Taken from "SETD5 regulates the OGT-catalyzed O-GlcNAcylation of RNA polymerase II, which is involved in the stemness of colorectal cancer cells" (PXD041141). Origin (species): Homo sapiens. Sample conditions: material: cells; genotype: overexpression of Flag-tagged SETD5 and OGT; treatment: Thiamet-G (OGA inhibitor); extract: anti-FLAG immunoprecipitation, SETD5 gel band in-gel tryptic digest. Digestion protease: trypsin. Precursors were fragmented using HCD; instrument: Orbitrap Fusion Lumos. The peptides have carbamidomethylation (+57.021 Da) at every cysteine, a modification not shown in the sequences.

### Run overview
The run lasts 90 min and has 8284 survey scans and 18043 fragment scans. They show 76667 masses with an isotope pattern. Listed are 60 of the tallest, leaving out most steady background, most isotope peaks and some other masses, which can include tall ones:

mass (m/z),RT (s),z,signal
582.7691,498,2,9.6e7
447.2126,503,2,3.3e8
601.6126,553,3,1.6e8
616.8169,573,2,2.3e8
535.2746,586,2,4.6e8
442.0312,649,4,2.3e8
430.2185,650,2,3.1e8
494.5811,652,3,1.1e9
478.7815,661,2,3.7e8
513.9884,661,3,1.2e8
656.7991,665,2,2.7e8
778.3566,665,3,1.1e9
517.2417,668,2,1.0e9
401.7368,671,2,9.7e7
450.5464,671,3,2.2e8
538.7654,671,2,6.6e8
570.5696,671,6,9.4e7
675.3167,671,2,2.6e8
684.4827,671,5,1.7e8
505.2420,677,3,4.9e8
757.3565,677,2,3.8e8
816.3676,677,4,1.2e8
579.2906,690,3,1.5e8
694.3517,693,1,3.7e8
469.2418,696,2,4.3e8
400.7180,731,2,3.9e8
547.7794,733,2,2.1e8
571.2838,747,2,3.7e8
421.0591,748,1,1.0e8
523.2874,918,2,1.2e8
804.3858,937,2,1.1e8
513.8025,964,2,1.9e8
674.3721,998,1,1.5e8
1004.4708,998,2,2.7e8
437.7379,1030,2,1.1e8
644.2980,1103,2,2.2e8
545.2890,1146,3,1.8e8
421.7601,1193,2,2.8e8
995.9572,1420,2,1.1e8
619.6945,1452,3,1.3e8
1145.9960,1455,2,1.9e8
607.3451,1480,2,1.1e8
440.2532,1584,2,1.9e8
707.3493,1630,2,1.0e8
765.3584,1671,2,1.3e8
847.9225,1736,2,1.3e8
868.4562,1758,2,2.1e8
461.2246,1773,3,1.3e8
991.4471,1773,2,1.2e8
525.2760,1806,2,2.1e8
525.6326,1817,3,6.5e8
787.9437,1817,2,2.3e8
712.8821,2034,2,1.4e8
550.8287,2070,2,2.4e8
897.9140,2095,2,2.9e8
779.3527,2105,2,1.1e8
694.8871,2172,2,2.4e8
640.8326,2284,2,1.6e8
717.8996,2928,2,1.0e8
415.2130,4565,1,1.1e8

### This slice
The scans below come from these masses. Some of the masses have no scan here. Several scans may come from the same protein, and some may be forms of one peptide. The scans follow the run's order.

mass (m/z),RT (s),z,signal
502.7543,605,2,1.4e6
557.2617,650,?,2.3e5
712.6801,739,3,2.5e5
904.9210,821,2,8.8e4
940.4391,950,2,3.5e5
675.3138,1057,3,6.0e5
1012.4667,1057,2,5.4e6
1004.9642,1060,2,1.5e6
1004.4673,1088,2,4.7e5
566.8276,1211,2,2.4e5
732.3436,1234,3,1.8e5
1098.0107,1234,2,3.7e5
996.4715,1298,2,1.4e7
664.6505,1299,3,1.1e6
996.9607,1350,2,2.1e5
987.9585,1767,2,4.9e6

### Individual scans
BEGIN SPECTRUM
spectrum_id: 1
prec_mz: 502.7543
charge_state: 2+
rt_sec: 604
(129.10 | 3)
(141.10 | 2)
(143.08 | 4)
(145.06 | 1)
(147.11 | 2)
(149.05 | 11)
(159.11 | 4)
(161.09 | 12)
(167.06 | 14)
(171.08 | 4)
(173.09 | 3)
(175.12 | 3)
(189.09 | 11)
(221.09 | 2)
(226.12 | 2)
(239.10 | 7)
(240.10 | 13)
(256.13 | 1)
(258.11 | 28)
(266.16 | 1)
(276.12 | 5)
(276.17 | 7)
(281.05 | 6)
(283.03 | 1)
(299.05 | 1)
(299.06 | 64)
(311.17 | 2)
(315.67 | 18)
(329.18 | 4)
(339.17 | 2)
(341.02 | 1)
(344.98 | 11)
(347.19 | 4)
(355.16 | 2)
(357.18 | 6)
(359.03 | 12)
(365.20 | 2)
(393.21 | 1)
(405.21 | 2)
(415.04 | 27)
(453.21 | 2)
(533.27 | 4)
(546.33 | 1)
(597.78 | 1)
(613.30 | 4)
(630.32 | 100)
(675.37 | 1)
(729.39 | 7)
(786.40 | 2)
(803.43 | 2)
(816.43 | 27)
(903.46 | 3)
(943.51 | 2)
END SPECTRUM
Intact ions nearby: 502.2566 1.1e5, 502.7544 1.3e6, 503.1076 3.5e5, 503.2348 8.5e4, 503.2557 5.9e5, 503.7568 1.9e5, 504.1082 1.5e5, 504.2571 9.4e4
Top hit: TSSVPQETR
Est. probability: 99%
Source protein: Histone-lysine N-methyltransferase SETD5 (SETD5, Q9C0A6)
Identified fragments: 175.12 (y1), 276.17 (y2), 405.21 (y3), 533.27 (y4), 630.32 (y5), 315.67 (y5^2), 729.39 (y6), 365.20 (y6^2), 816.43 (y7), 903.46 (y8), 189.09 (b2), 276.12 (b3), 613.30 (y5-NH3), 171.08 (b2-H2O), 258.11 (b3-H2O), 357.18 (b4-H2O), 161.09 (a2), 226.12 (int PQ), 355.16 (int PQE)

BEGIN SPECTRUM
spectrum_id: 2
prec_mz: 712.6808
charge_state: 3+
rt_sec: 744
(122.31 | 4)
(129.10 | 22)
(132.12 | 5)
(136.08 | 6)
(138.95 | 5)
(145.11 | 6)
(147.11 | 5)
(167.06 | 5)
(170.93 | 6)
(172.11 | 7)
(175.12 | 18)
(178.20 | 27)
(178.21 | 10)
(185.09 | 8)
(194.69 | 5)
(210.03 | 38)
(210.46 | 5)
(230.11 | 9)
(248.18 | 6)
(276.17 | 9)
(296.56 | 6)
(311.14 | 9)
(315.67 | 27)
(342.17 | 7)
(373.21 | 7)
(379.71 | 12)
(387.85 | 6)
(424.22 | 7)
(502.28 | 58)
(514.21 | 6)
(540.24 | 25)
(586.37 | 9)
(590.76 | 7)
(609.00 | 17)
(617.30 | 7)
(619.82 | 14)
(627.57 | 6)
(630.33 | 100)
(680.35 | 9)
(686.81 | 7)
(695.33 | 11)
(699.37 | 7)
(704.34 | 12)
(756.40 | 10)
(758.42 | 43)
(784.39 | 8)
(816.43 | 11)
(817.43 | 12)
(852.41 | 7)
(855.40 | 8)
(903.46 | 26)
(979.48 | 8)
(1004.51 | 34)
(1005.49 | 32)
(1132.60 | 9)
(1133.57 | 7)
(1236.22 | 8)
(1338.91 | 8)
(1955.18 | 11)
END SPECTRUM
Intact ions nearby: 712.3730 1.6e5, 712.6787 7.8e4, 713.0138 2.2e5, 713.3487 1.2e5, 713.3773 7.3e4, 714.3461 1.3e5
Against scan 1, this peptide measures about 1131.53 Da heavier. Recurring here: that scan's y1, y2, y5, y5^2, y7 and y8.
Top hit: KQALEEGM(ox)TQTSSVPQETR
Est. probability: 90%
Source protein: Histone-lysine N-methyltransferase SETD5 (SETD5, Q9C0A6)
Identified fragments: 175.12 (y1), 276.17 (y2), 630.33 (y5), 315.67 (y5^2), 816.43 (y7), 903.46 (y8), 1004.51 (y9), 699.37 (b6), 756.40 (b7), 617.30 (b11^2), 695.33 (b13-H2O^2)

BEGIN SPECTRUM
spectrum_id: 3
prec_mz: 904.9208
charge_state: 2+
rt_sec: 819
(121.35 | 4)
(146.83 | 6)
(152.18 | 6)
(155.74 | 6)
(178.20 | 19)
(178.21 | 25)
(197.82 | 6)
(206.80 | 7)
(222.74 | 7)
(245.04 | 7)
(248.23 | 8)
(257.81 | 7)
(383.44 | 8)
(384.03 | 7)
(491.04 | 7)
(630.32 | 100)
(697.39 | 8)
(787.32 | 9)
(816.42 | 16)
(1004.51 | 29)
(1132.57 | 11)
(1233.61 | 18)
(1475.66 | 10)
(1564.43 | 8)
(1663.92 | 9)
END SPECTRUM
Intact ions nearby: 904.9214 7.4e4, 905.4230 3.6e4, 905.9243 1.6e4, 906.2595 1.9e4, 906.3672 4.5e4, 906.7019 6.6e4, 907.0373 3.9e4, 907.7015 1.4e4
Relative to scan 2, the neutral mass is about 327.19 Da lighter. The peaks in common include that scan's y5, y7 and y9.
Top hit: LEEGM(ox)TQTSSVPQETR
Est. probability: 90%
Source protein: Histone-lysine N-methyltransferase SETD5 (SETD5, Q9C0A6)
Identified fragments: 630.32 (y5), 816.42 (y7), 1004.51 (y9), 1132.57 (y10), 1233.61 (y11), 787.32 (b7-H2O)

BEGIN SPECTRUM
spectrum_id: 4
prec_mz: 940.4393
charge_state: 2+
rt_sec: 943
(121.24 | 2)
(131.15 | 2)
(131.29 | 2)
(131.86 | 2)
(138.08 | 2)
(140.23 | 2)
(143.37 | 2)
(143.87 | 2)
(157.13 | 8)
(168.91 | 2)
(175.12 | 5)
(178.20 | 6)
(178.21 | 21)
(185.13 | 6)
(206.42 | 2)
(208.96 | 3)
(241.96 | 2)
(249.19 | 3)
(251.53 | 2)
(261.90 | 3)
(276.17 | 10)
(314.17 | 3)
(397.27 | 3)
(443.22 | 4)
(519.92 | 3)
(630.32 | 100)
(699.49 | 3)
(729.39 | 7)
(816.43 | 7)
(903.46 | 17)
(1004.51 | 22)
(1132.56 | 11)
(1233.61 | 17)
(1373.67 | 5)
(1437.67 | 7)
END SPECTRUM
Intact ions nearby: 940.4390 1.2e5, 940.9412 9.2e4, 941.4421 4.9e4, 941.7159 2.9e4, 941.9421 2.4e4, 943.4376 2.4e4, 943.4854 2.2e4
Compared with scan 3, this peptide measures about 71.04 Da heavier. Shared peaks include scan 3's y5, y7, y9, y10 and y11.
Top hit: ALEEGM(ox)TQTSSVPQETR
Est. probability: 99%
Source protein: Histone-lysine N-methyltransferase SETD5 (SETD5, Q9C0A6)
Identified fragments: 175.12 (y1), 276.17 (y2), 630.32 (y5), 729.39 (y6), 816.43 (y7), 903.46 (y8), 1004.51 (y9), 1132.56 (y10), 1233.61 (y11), 1437.67 (y13), 185.13 (b2), 314.17 (b3), 443.22 (b4), 1373.67 (y13-CH4SO), 157.13 (a2)

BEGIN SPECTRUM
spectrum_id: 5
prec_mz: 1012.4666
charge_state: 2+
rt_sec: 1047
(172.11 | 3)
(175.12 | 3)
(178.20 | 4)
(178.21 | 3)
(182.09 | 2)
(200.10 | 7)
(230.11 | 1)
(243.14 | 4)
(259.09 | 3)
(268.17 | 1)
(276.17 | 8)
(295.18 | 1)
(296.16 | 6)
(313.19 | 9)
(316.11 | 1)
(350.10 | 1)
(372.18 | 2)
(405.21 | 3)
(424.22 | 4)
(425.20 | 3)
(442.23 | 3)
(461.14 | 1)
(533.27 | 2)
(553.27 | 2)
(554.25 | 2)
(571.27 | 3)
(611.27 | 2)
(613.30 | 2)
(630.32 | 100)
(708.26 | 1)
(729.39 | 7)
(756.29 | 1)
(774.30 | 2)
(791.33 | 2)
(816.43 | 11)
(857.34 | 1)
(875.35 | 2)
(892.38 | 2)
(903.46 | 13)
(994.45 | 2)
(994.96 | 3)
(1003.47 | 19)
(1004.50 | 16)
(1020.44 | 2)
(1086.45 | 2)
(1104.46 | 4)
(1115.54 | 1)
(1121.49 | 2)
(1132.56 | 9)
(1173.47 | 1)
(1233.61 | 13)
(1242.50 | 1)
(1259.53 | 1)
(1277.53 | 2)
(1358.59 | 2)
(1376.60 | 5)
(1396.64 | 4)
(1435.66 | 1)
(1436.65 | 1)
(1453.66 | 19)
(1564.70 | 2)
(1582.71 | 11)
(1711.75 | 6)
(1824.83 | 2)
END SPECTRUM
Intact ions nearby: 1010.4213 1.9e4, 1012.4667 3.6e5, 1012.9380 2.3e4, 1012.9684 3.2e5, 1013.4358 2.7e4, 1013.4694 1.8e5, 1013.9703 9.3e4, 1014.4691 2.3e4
Compared with scan 1, the neutral mass is about 1019.42 Da heavier. The peaks in common include scan 1's y1, y2, y3, y4, y5, y6, y7 and y8.
Top hit: QALEEGM(diox)TQTSSVPQETR
Est. probability: 90%
Source protein: Histone-lysine N-methyltransferase SETD5 (SETD5, Q9C0A6)
Identified fragments: 175.12 (y1), 276.17 (y2), 405.21 (y3), 533.27 (y4), 630.32 (y5), 729.39 (y6), 816.43 (y7), 903.46 (y8), 1004.50 (y9), 1132.56 (y10), 1233.61 (y11), 1396.64 (y12), 1453.66 (y13), 1582.71 (y14), 1711.75 (y15), 1824.83 (y16), 200.10 (b2), 313.19 (b3), 442.23 (b4), 571.27 (b5), 791.33 (b7), 892.38 (b8), 1020.44 (b9), 1121.49 (b10), 613.30 (y5-NH3), 1115.54 (y10-NH3), 1435.66 (y13-H2O), 1436.65 (y13-NH3), 1564.70 (y14-H2O), 182.09 (b2-H2O), 295.18 (b3-H2O), 296.16 (b3-NH3), 424.22 (b4-H2O), 425.20 (b4-NH3), 553.27 (b5-H2O), 554.25 (b5-NH3), 611.27 (b6-NH3), 774.30 (b7-NH3), 875.35 (b8-NH3), 1104.46 (b10-NH3), 1277.53 (b12-H2O), 1376.60 (b13-H2O), 172.11 (a2), 1003.47 (prec-H2O^2), 230.11 (int TQ), 243.14 (int LE), 259.09 (int EE), 316.11 (int EEG), 350.10 (int EGM(diox)), 372.18 (int LEE)

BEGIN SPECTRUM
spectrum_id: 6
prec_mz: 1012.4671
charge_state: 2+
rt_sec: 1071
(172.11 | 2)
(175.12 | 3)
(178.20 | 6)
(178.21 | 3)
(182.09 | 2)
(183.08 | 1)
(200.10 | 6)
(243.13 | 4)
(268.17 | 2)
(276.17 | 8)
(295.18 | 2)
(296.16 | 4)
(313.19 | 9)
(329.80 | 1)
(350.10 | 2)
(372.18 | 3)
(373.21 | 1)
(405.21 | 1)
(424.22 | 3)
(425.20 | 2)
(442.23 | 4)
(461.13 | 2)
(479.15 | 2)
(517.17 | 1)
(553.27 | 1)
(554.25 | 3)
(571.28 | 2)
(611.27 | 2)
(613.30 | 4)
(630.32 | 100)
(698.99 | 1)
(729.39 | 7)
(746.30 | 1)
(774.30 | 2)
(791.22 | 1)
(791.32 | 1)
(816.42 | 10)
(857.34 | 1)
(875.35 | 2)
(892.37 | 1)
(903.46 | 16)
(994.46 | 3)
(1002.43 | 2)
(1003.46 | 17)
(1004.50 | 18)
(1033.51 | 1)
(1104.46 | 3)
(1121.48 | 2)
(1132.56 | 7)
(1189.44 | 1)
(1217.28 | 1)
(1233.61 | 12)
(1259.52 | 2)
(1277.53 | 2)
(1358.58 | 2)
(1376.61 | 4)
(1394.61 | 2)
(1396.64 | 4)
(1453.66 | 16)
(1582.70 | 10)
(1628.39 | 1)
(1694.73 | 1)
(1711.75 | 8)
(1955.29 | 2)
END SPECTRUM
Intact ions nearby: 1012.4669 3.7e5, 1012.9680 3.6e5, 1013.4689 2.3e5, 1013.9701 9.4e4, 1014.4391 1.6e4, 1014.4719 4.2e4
Same precursor as scan 5 and at about the same time. Shared peaks include that scan's y8, y9, y10, y11, y12, y13, y14 and y15.
Top hit: QALEEGM(diox)TQTSSVPQETR
Est. probability: 90%
Source protein: Histone-lysine N-methyltransferase SETD5 (SETD5, Q9C0A6)
Identified fragments: 175.12 (y1), 276.17 (y2), 405.21 (y3), 630.32 (y5), 729.39 (y6), 816.42 (y7), 903.46 (y8), 1004.50 (y9), 1132.56 (y10), 1233.61 (y11), 1396.64 (y12), 1453.66 (y13), 1582.70 (y14), 1711.75 (y15), 200.10 (b2), 313.19 (b3), 442.23 (b4), 571.28 (b5), 892.37 (b8), 1121.48 (b10), 1394.61 (b13), 613.30 (y5-NH3), 1694.73 (y15-NH3), 182.09 (b2-H2O), 183.08 (b2-NH3), 295.18 (b3-H2O), 296.16 (b3-NH3), 424.22 (b4-H2O), 425.20 (b4-NH3), 553.27 (b5-H2O), 554.25 (b5-NH3), 611.27 (b6-NH3), 774.30 (b7-NH3), 875.35 (b8-NH3), 1002.43 (b9-H2O), 1104.46 (b10-NH3), 1277.53 (b12-H2O), 1376.61 (b13-H2O), 172.11 (a2), 1003.46 (prec-H2O^2), 243.13 (int LE), 350.10 (int EGM(diox)), 372.18 (int LEE), 479.15 (int EEGM(diox))

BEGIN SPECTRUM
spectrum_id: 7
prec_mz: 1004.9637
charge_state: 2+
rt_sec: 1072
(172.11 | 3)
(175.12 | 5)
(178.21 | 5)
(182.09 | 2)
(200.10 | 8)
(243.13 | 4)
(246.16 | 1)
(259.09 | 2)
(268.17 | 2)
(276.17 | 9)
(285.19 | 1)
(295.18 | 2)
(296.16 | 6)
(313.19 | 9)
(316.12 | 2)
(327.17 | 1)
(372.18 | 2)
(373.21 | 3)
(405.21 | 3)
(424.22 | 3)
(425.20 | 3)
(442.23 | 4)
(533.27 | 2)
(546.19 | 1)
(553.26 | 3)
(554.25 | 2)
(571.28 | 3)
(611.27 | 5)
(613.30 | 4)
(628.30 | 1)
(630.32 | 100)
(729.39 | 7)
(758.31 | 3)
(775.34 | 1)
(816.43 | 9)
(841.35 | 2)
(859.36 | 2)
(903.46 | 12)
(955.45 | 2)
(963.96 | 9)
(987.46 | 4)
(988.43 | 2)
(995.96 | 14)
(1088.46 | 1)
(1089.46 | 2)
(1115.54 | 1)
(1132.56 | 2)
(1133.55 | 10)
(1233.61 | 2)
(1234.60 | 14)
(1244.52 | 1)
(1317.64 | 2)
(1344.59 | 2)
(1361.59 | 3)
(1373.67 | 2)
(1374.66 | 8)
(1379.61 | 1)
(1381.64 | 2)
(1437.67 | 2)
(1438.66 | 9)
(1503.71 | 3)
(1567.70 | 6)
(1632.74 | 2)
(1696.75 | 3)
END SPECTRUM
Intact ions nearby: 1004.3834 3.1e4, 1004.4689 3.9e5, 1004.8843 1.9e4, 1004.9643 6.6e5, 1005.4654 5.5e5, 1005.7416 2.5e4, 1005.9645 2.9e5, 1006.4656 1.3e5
Relative to scan 2, the neutral mass is about 127.11 Da lighter. Shared peaks include that scan's y1, y2, y5, y7 and y8.
Top hit: QALEEGM(ox)TQ(deam)TSSVPQETR
Est. probability: 95%
Source protein: Histone-lysine N-methyltransferase SETD5 (SETD5, Q9C0A6)
Identified fragments: 175.12 (y1), 276.17 (y2), 405.21 (y3), 533.27 (y4), 630.32 (y5), 729.39 (y6), 816.43 (y7), 903.46 (y8), 1133.55 (y10), 1234.60 (y11), 1381.64 (y12), 1438.66 (y13), 1567.70 (y14), 1696.75 (y15), 200.10 (b2), 313.19 (b3), 442.23 (b4), 571.28 (b5), 628.30 (b6), 775.34 (b7), 1379.61 (b13), 613.30 (y5-NH3), 1115.54 (y10-H2O), 1317.64 (y12-CH4SO), 1374.66 (y13-CH4SO), 1632.74 (y15-CH4SO), 182.09 (b2-H2O), 295.18 (b3-H2O), 296.16 (b3-NH3), 424.22 (b4-H2O), 425.20 (b4-NH3), 553.26 (b5-H2O), 554.25 (b5-NH3), 611.27 (b6-NH3), 758.31 (b7-NH3), 859.36 (b8-NH3), 1088.46 (b10-H2O), 1089.46 (b10-NH3), 1361.59 (b13-H2O), 172.11 (a2), 285.19 (a3), 995.96 (prec-H2O^2), 243.13 (int LE), 259.09 (int EE), 316.12 (int EEG), 372.18 (int LEE)

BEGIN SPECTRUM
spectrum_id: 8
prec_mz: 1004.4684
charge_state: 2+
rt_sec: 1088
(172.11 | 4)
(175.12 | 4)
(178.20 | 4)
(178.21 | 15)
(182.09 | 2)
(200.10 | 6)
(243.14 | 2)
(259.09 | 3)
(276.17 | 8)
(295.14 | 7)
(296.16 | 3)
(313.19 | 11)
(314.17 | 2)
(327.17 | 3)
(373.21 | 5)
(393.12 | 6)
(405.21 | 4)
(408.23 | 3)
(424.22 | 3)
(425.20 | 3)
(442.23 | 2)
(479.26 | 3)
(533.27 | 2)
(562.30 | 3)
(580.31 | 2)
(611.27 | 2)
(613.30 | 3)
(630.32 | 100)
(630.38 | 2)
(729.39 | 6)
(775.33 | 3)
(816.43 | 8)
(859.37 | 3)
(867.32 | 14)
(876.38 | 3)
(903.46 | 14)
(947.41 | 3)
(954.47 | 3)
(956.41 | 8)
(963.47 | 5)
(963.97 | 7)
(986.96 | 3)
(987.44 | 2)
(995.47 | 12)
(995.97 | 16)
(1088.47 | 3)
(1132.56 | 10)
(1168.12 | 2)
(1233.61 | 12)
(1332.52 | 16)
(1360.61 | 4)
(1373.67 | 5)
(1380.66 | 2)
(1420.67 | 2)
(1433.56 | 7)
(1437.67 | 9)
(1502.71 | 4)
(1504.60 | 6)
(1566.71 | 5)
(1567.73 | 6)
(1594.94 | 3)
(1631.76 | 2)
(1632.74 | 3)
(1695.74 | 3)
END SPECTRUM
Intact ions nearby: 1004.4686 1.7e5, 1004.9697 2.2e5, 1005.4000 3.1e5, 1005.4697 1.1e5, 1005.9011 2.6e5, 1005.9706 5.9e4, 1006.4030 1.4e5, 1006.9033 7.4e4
Compared with scan 7, this peptide measures about 0.99 Da lighter. Shared peaks include that scan's y1, y2, y3, y4, y5, y6, y7 and y8. Moved by the same mass: that scan's y10 to 1132.56, y11 to 1233.61, y12 to 1380.66, y13 to 1437.67, y14 to 1566.71.
Top hit: QALEEGM(ox)TQTSSVPQETR
Est. probability: 99%
Source protein: Histone-lysine N-methyltransferase SETD5 (SETD5, Q9C0A6)
Identified fragments: 175.12 (y1), 276.17 (y2), 405.21 (y3), 533.27 (y4), 630.32 (y5), 729.39 (y6), 816.43 (y7), 903.46 (y8), 1132.56 (y10), 1233.61 (y11), 1380.66 (y12), 1437.67 (y13), 1566.71 (y14), 1695.74 (y15), 200.10 (b2), 313.19 (b3), 442.23 (b4), 775.33 (b7), 876.38 (b8), 613.30 (y5-NH3), 1373.67 (y13-CH4SO), 1502.71 (y14-CH4SO), 1631.76 (y15-CH4SO), 182.09 (b2-H2O), 296.16 (b3-NH3), 424.22 (b4-H2O), 425.20 (b4-NH3), 611.27 (b6-NH3), 1088.47 (b10-NH3), 1360.61 (b13-H2O), 172.11 (a2), 995.47 (prec-H2O^2), 995.97 (prec-NH3^2), 243.14 (int LE), 259.09 (int EE), 314.17 (int ALE), 1567.73 (y14+i)

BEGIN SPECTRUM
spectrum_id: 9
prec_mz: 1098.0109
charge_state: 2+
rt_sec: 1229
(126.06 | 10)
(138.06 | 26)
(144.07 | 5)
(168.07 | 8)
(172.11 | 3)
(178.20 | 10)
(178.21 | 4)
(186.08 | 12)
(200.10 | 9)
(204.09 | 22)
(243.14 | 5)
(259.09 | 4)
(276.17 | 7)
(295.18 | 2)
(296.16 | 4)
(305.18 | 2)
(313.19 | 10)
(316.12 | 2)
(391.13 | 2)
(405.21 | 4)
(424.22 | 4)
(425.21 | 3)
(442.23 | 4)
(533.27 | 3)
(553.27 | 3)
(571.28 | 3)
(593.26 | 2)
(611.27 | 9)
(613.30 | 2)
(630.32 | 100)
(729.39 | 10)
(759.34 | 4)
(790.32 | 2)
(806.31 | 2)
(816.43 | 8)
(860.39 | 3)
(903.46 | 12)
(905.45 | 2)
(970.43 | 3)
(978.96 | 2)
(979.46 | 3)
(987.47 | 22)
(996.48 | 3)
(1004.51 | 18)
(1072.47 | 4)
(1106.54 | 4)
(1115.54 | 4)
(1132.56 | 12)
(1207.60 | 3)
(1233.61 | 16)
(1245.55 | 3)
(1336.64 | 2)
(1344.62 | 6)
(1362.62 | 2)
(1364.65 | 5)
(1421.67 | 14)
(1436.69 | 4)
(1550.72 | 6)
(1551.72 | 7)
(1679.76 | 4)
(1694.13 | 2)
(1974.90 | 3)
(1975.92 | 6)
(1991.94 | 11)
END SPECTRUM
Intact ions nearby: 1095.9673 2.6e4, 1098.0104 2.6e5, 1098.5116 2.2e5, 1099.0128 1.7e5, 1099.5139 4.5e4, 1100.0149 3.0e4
Top hit: QALEEGMTQTSSVPQETR and O-linked sugar of composition HexNAc1 (+203.079 Da), position not fixed by the fragments
Est. probability: 90%
Source protein: Histone-lysine N-methyltransferase SETD5 (SETD5, Q9C0A6)
Identified fragments: 276.17 (y2), 405.21 (y3), 533.27 (y4), 630.32 (y5), 729.39 (y6), 816.43 (y7), 903.46 (y8), 1004.51 (y9), 1132.56 (y10), 1233.61 (y11), 1364.65 (y12), 1421.67 (y13), 1550.72 (y14), 1679.76 (y15), 200.10 (b2), 313.19 (b3), 442.23 (b4), 571.28 (b5), 759.34 (b7), 860.39 (b8), 1362.62 (b13), 613.30 (y5-NH3), 1115.54 (y10-NH3), 295.18 (b3-H2O), 296.16 (b3-NH3), 424.22 (b4-H2O), 425.21 (b4-NH3), 553.27 (b5-H2O), 611.27 (b6-NH3), 970.43 (b9-H2O), 1072.47 (b10-NH3), 1245.55 (b12-H2O), 1344.62 (b13-H2O), 172.11 (a2), 138.06 (oxonium HexNAc fragment), 144.07 (oxonium HexNAc fragment), 168.07 (oxonium HexNAc-2H2O), 186.08 (oxonium HexNAc-H2O), 204.09 (oxonium HexNAc), 996.48 (Y0^2), 1991.94 (Y0), 243.14 (int LE), 259.09 (int EE), 316.12 (int EEG), 1551.72 (y14+i)

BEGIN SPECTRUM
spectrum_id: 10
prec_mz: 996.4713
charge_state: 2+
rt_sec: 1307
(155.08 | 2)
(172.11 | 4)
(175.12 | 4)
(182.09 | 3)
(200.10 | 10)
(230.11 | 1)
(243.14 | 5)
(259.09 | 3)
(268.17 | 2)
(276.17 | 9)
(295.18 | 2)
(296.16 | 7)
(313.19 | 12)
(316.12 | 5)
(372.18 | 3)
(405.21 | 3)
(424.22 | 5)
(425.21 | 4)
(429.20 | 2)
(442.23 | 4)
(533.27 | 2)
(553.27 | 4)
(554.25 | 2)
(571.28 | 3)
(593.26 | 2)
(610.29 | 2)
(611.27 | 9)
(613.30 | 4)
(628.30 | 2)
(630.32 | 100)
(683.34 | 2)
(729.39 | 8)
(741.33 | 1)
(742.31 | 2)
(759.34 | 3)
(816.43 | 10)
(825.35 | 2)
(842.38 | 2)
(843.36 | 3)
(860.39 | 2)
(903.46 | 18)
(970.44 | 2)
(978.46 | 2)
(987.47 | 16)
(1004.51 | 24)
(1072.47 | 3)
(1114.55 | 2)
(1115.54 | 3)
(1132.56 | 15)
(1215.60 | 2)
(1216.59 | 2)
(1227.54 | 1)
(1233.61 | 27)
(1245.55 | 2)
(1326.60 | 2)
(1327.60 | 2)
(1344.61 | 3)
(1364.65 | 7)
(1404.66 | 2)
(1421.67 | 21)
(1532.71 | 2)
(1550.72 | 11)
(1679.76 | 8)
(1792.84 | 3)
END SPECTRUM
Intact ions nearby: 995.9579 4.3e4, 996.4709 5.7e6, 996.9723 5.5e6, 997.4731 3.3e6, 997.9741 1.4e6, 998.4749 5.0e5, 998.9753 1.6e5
Relative to scan 8, this peptide measures about 15.99 Da lighter. The peaks in common include scan 8's y3, y4, y5, y6, y7, y8, y10 and y11. Shifted by that mass: scan 8's b7 to 759.34, b8 to 860.39, y12 to 1364.65, y13 to 1421.67, y14 to 1550.72.
Top hit: QALEEGMTQTSSVPQETR
Est. probability: 99%
Source protein: Histone-lysine N-methyltransferase SETD5 (SETD5, Q9C0A6)
Identified fragments: 175.12 (y1), 276.17 (y2), 405.21 (y3), 533.27 (y4), 630.32 (y5), 729.39 (y6), 816.43 (y7), 903.46 (y8), 1004.51 (y9), 1132.56 (y10), 1233.61 (y11), 1364.65 (y12), 1421.67 (y13), 1550.72 (y14), 1679.76 (y15), 1792.84 (y16), 200.10 (b2), 313.19 (b3), 442.23 (b4), 571.28 (b5), 628.30 (b6), 759.34 (b7), 860.39 (b8), 613.30 (y5-NH3), 1114.55 (y10-H2O), 1115.54 (y10-NH3), 1215.60 (y11-H2O), 1216.59 (y11-NH3), 1404.66 (y13-NH3), 1532.71 (y14-H2O), 182.09 (b2-H2O), 295.18 (b3-H2O), 296.16 (b3-NH3), 424.22 (b4-H2O), 425.21 (b4-NH3), 553.27 (b5-H2O), 554.25 (b5-NH3), 610.29 (b6-H2O), 611.27 (b6-NH3), 741.33 (b7-H2O), 742.31 (b7-NH3), 842.38 (b8-H2O), 843.36 (b8-NH3), 970.44 (b9-H2O), 1072.47 (b10-NH3), 1245.55 (b12-H2O), 1344.61 (b13-H2O), 172.11 (a2), 987.47 (prec-H2O^2), 230.11 (int TQ), 243.14 (int LE), 259.09 (int EE), 316.12 (int EEG), 372.18 (int LEE), 429.20 (int LEEG)

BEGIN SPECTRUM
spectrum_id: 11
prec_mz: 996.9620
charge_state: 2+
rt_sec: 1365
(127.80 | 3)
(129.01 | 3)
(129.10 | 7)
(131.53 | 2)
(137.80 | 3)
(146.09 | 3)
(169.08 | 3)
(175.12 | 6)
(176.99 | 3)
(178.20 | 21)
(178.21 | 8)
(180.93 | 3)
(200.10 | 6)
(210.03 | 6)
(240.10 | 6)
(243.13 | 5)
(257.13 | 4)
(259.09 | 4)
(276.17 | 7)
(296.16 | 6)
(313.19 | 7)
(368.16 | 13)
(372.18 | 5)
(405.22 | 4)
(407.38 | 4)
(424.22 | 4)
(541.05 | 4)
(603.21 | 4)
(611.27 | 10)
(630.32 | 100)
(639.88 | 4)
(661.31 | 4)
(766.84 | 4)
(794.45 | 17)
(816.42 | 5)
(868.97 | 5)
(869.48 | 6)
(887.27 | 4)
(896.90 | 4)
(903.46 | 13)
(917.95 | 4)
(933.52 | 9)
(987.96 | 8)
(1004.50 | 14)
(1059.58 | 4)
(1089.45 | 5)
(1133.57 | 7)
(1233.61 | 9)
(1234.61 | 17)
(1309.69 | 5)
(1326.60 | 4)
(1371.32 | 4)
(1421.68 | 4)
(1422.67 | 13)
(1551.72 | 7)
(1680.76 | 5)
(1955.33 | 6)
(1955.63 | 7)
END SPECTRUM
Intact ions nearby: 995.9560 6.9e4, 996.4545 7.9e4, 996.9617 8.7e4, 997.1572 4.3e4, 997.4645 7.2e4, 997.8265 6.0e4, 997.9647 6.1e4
Against scan 10, this peptide measures about 0.98 Da heavier. Shared peaks include scan 10's b3, y1, y2, y3, y5, y7, y8 and y9. Moved by the same mass: that scan's y11 to 1234.61, y13 to 1422.67, y14 to 1551.72, y15 to 1680.76.
Top hit: QALEEGMTQ(deam)TSSVPQETR
Est. probability: 98%
Source protein: Histone-lysine N-methyltransferase SETD5 (SETD5, Q9C0A6)
Identified fragments: 175.12 (y1), 276.17 (y2), 405.22 (y3), 630.32 (y5), 816.42 (y7), 903.46 (y8), 1004.50 (y9), 1234.61 (y11), 1422.67 (y13), 1551.72 (y14), 1680.76 (y15), 200.10 (b2), 313.19 (b3), 296.16 (b3-NH3), 424.22 (b4-H2O), 611.27 (b6-NH3), 987.96 (prec-H2O^2), 243.13 (int LE), 259.09 (int EE), 372.18 (int LEE)

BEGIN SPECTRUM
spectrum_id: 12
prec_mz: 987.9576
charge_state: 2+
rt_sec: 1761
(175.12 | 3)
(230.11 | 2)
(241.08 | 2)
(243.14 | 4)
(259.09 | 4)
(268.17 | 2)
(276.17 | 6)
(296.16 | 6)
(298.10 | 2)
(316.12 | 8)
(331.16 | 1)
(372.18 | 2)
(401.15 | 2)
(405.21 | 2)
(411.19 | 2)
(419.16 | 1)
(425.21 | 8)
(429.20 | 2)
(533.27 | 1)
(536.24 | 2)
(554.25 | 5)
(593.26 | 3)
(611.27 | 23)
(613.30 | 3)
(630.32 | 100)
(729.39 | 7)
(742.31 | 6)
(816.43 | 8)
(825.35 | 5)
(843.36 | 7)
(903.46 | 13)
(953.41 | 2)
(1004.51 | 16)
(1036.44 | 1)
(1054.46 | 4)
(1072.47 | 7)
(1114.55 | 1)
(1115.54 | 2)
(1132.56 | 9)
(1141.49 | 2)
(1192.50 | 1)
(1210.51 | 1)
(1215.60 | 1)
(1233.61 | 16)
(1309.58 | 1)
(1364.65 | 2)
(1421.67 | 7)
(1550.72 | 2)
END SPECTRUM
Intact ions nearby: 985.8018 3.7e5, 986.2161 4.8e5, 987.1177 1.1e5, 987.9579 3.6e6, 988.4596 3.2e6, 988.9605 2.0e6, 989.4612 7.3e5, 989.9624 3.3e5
Relative to scan 10, this peptide measures about 17.03 Da lighter. Recurring here: that scan's y7, y8, y9, y10, y11, y12, y13 and y14. Moved by the same mass: that scan's b3 to 296.16, b4 to 425.21, b5 to 554.25, b6 to 611.27, b7 to 742.31.
Top hit: (pyro)-QALEEGMTQTSSVPQETR
Est. probability: 99%
Source protein: Histone-lysine N-methyltransferase SETD5 (SETD5, Q9C0A6)
Identified fragments: 175.12 (y1), 276.17 (y2), 405.21 (y3), 533.27 (y4), 630.32 (y5), 729.39 (y6), 816.43 (y7), 903.46 (y8), 1004.51 (y9), 1132.56 (y10), 1233.61 (y11), 1364.65 (y12), 1421.67 (y13), 1550.72 (y14), 296.16 (b3), 425.21 (b4), 554.25 (b5), 611.27 (b6), 742.31 (b7), 843.36 (b8), 1072.47 (b10), 613.30 (y5-NH3), 1114.55 (y10-H2O), 1115.54 (y10-NH3), 1215.60 (y11-H2O), 536.24 (b5-H2O), 593.26 (b6-H2O), 825.35 (b8-H2O), 953.41 (b9-H2O), 1054.46 (b10-H2O), 1141.49 (b11-H2O), 268.17 (a3), 230.11 (int TQ), 241.08 (int EE-H2O), 243.14 (int LE), 259.09 (int EE), 298.10 (int EEG-H2O), 316.12 (int EEG), 331.16 (int TQT), 372.18 (int LEE), 419.16 (int EGMT), 429.20 (int LEEG)

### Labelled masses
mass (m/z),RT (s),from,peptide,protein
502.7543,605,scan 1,TSSVPQETR,SETD5
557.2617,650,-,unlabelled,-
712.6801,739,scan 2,KQALEEGM(ox)TQTSSVPQETR,SETD5
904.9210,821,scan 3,LEEGM(ox)TQTSSVPQETR,SETD5
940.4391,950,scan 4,ALEEGM(ox)TQTSSVPQETR,SETD5
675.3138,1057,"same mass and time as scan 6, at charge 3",QALEEGM(diox)TQTSSVPQETR,SETD5
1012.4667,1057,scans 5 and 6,QALEEGM(diox)TQTSSVPQETR,SETD5
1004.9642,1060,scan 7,QALEEGM(ox)TQ(deam)TSSVPQETR,SETD5
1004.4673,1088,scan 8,QALEEGM(ox)TQTSSVPQETR,SETD5
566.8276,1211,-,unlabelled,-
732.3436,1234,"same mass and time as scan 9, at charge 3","QALEEGMTQTSSVPQETR, carrying O-linked sugar of composition HexNAc1 (+203.079 Da) at an undetermined site",SETD5
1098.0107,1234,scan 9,QALEEGMTQTSSVPQETR with O-linked sugar of composition HexNAc1 (+203.079 Da); the site is not settled,SETD5
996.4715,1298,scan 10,QALEEGMTQTSSVPQETR,SETD5
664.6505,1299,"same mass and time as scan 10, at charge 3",QALEEGMTQTSSVPQETR,SETD5
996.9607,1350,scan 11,QALEEGMTQ(deam)TSSVPQETR,SETD5
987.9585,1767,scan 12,(pyro)-QALEEGMTQTSSVPQETR,SETD5

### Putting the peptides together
- Scans 1, 2, 3, 4, 5, 6, 7, 8, 9, 10, 11 and 12: 5 peptides of Histone-lysine N-methyltransferase SETD5 (SETD5, Q9C0A6). These scans cover residues 786-804 of its 1442 residues.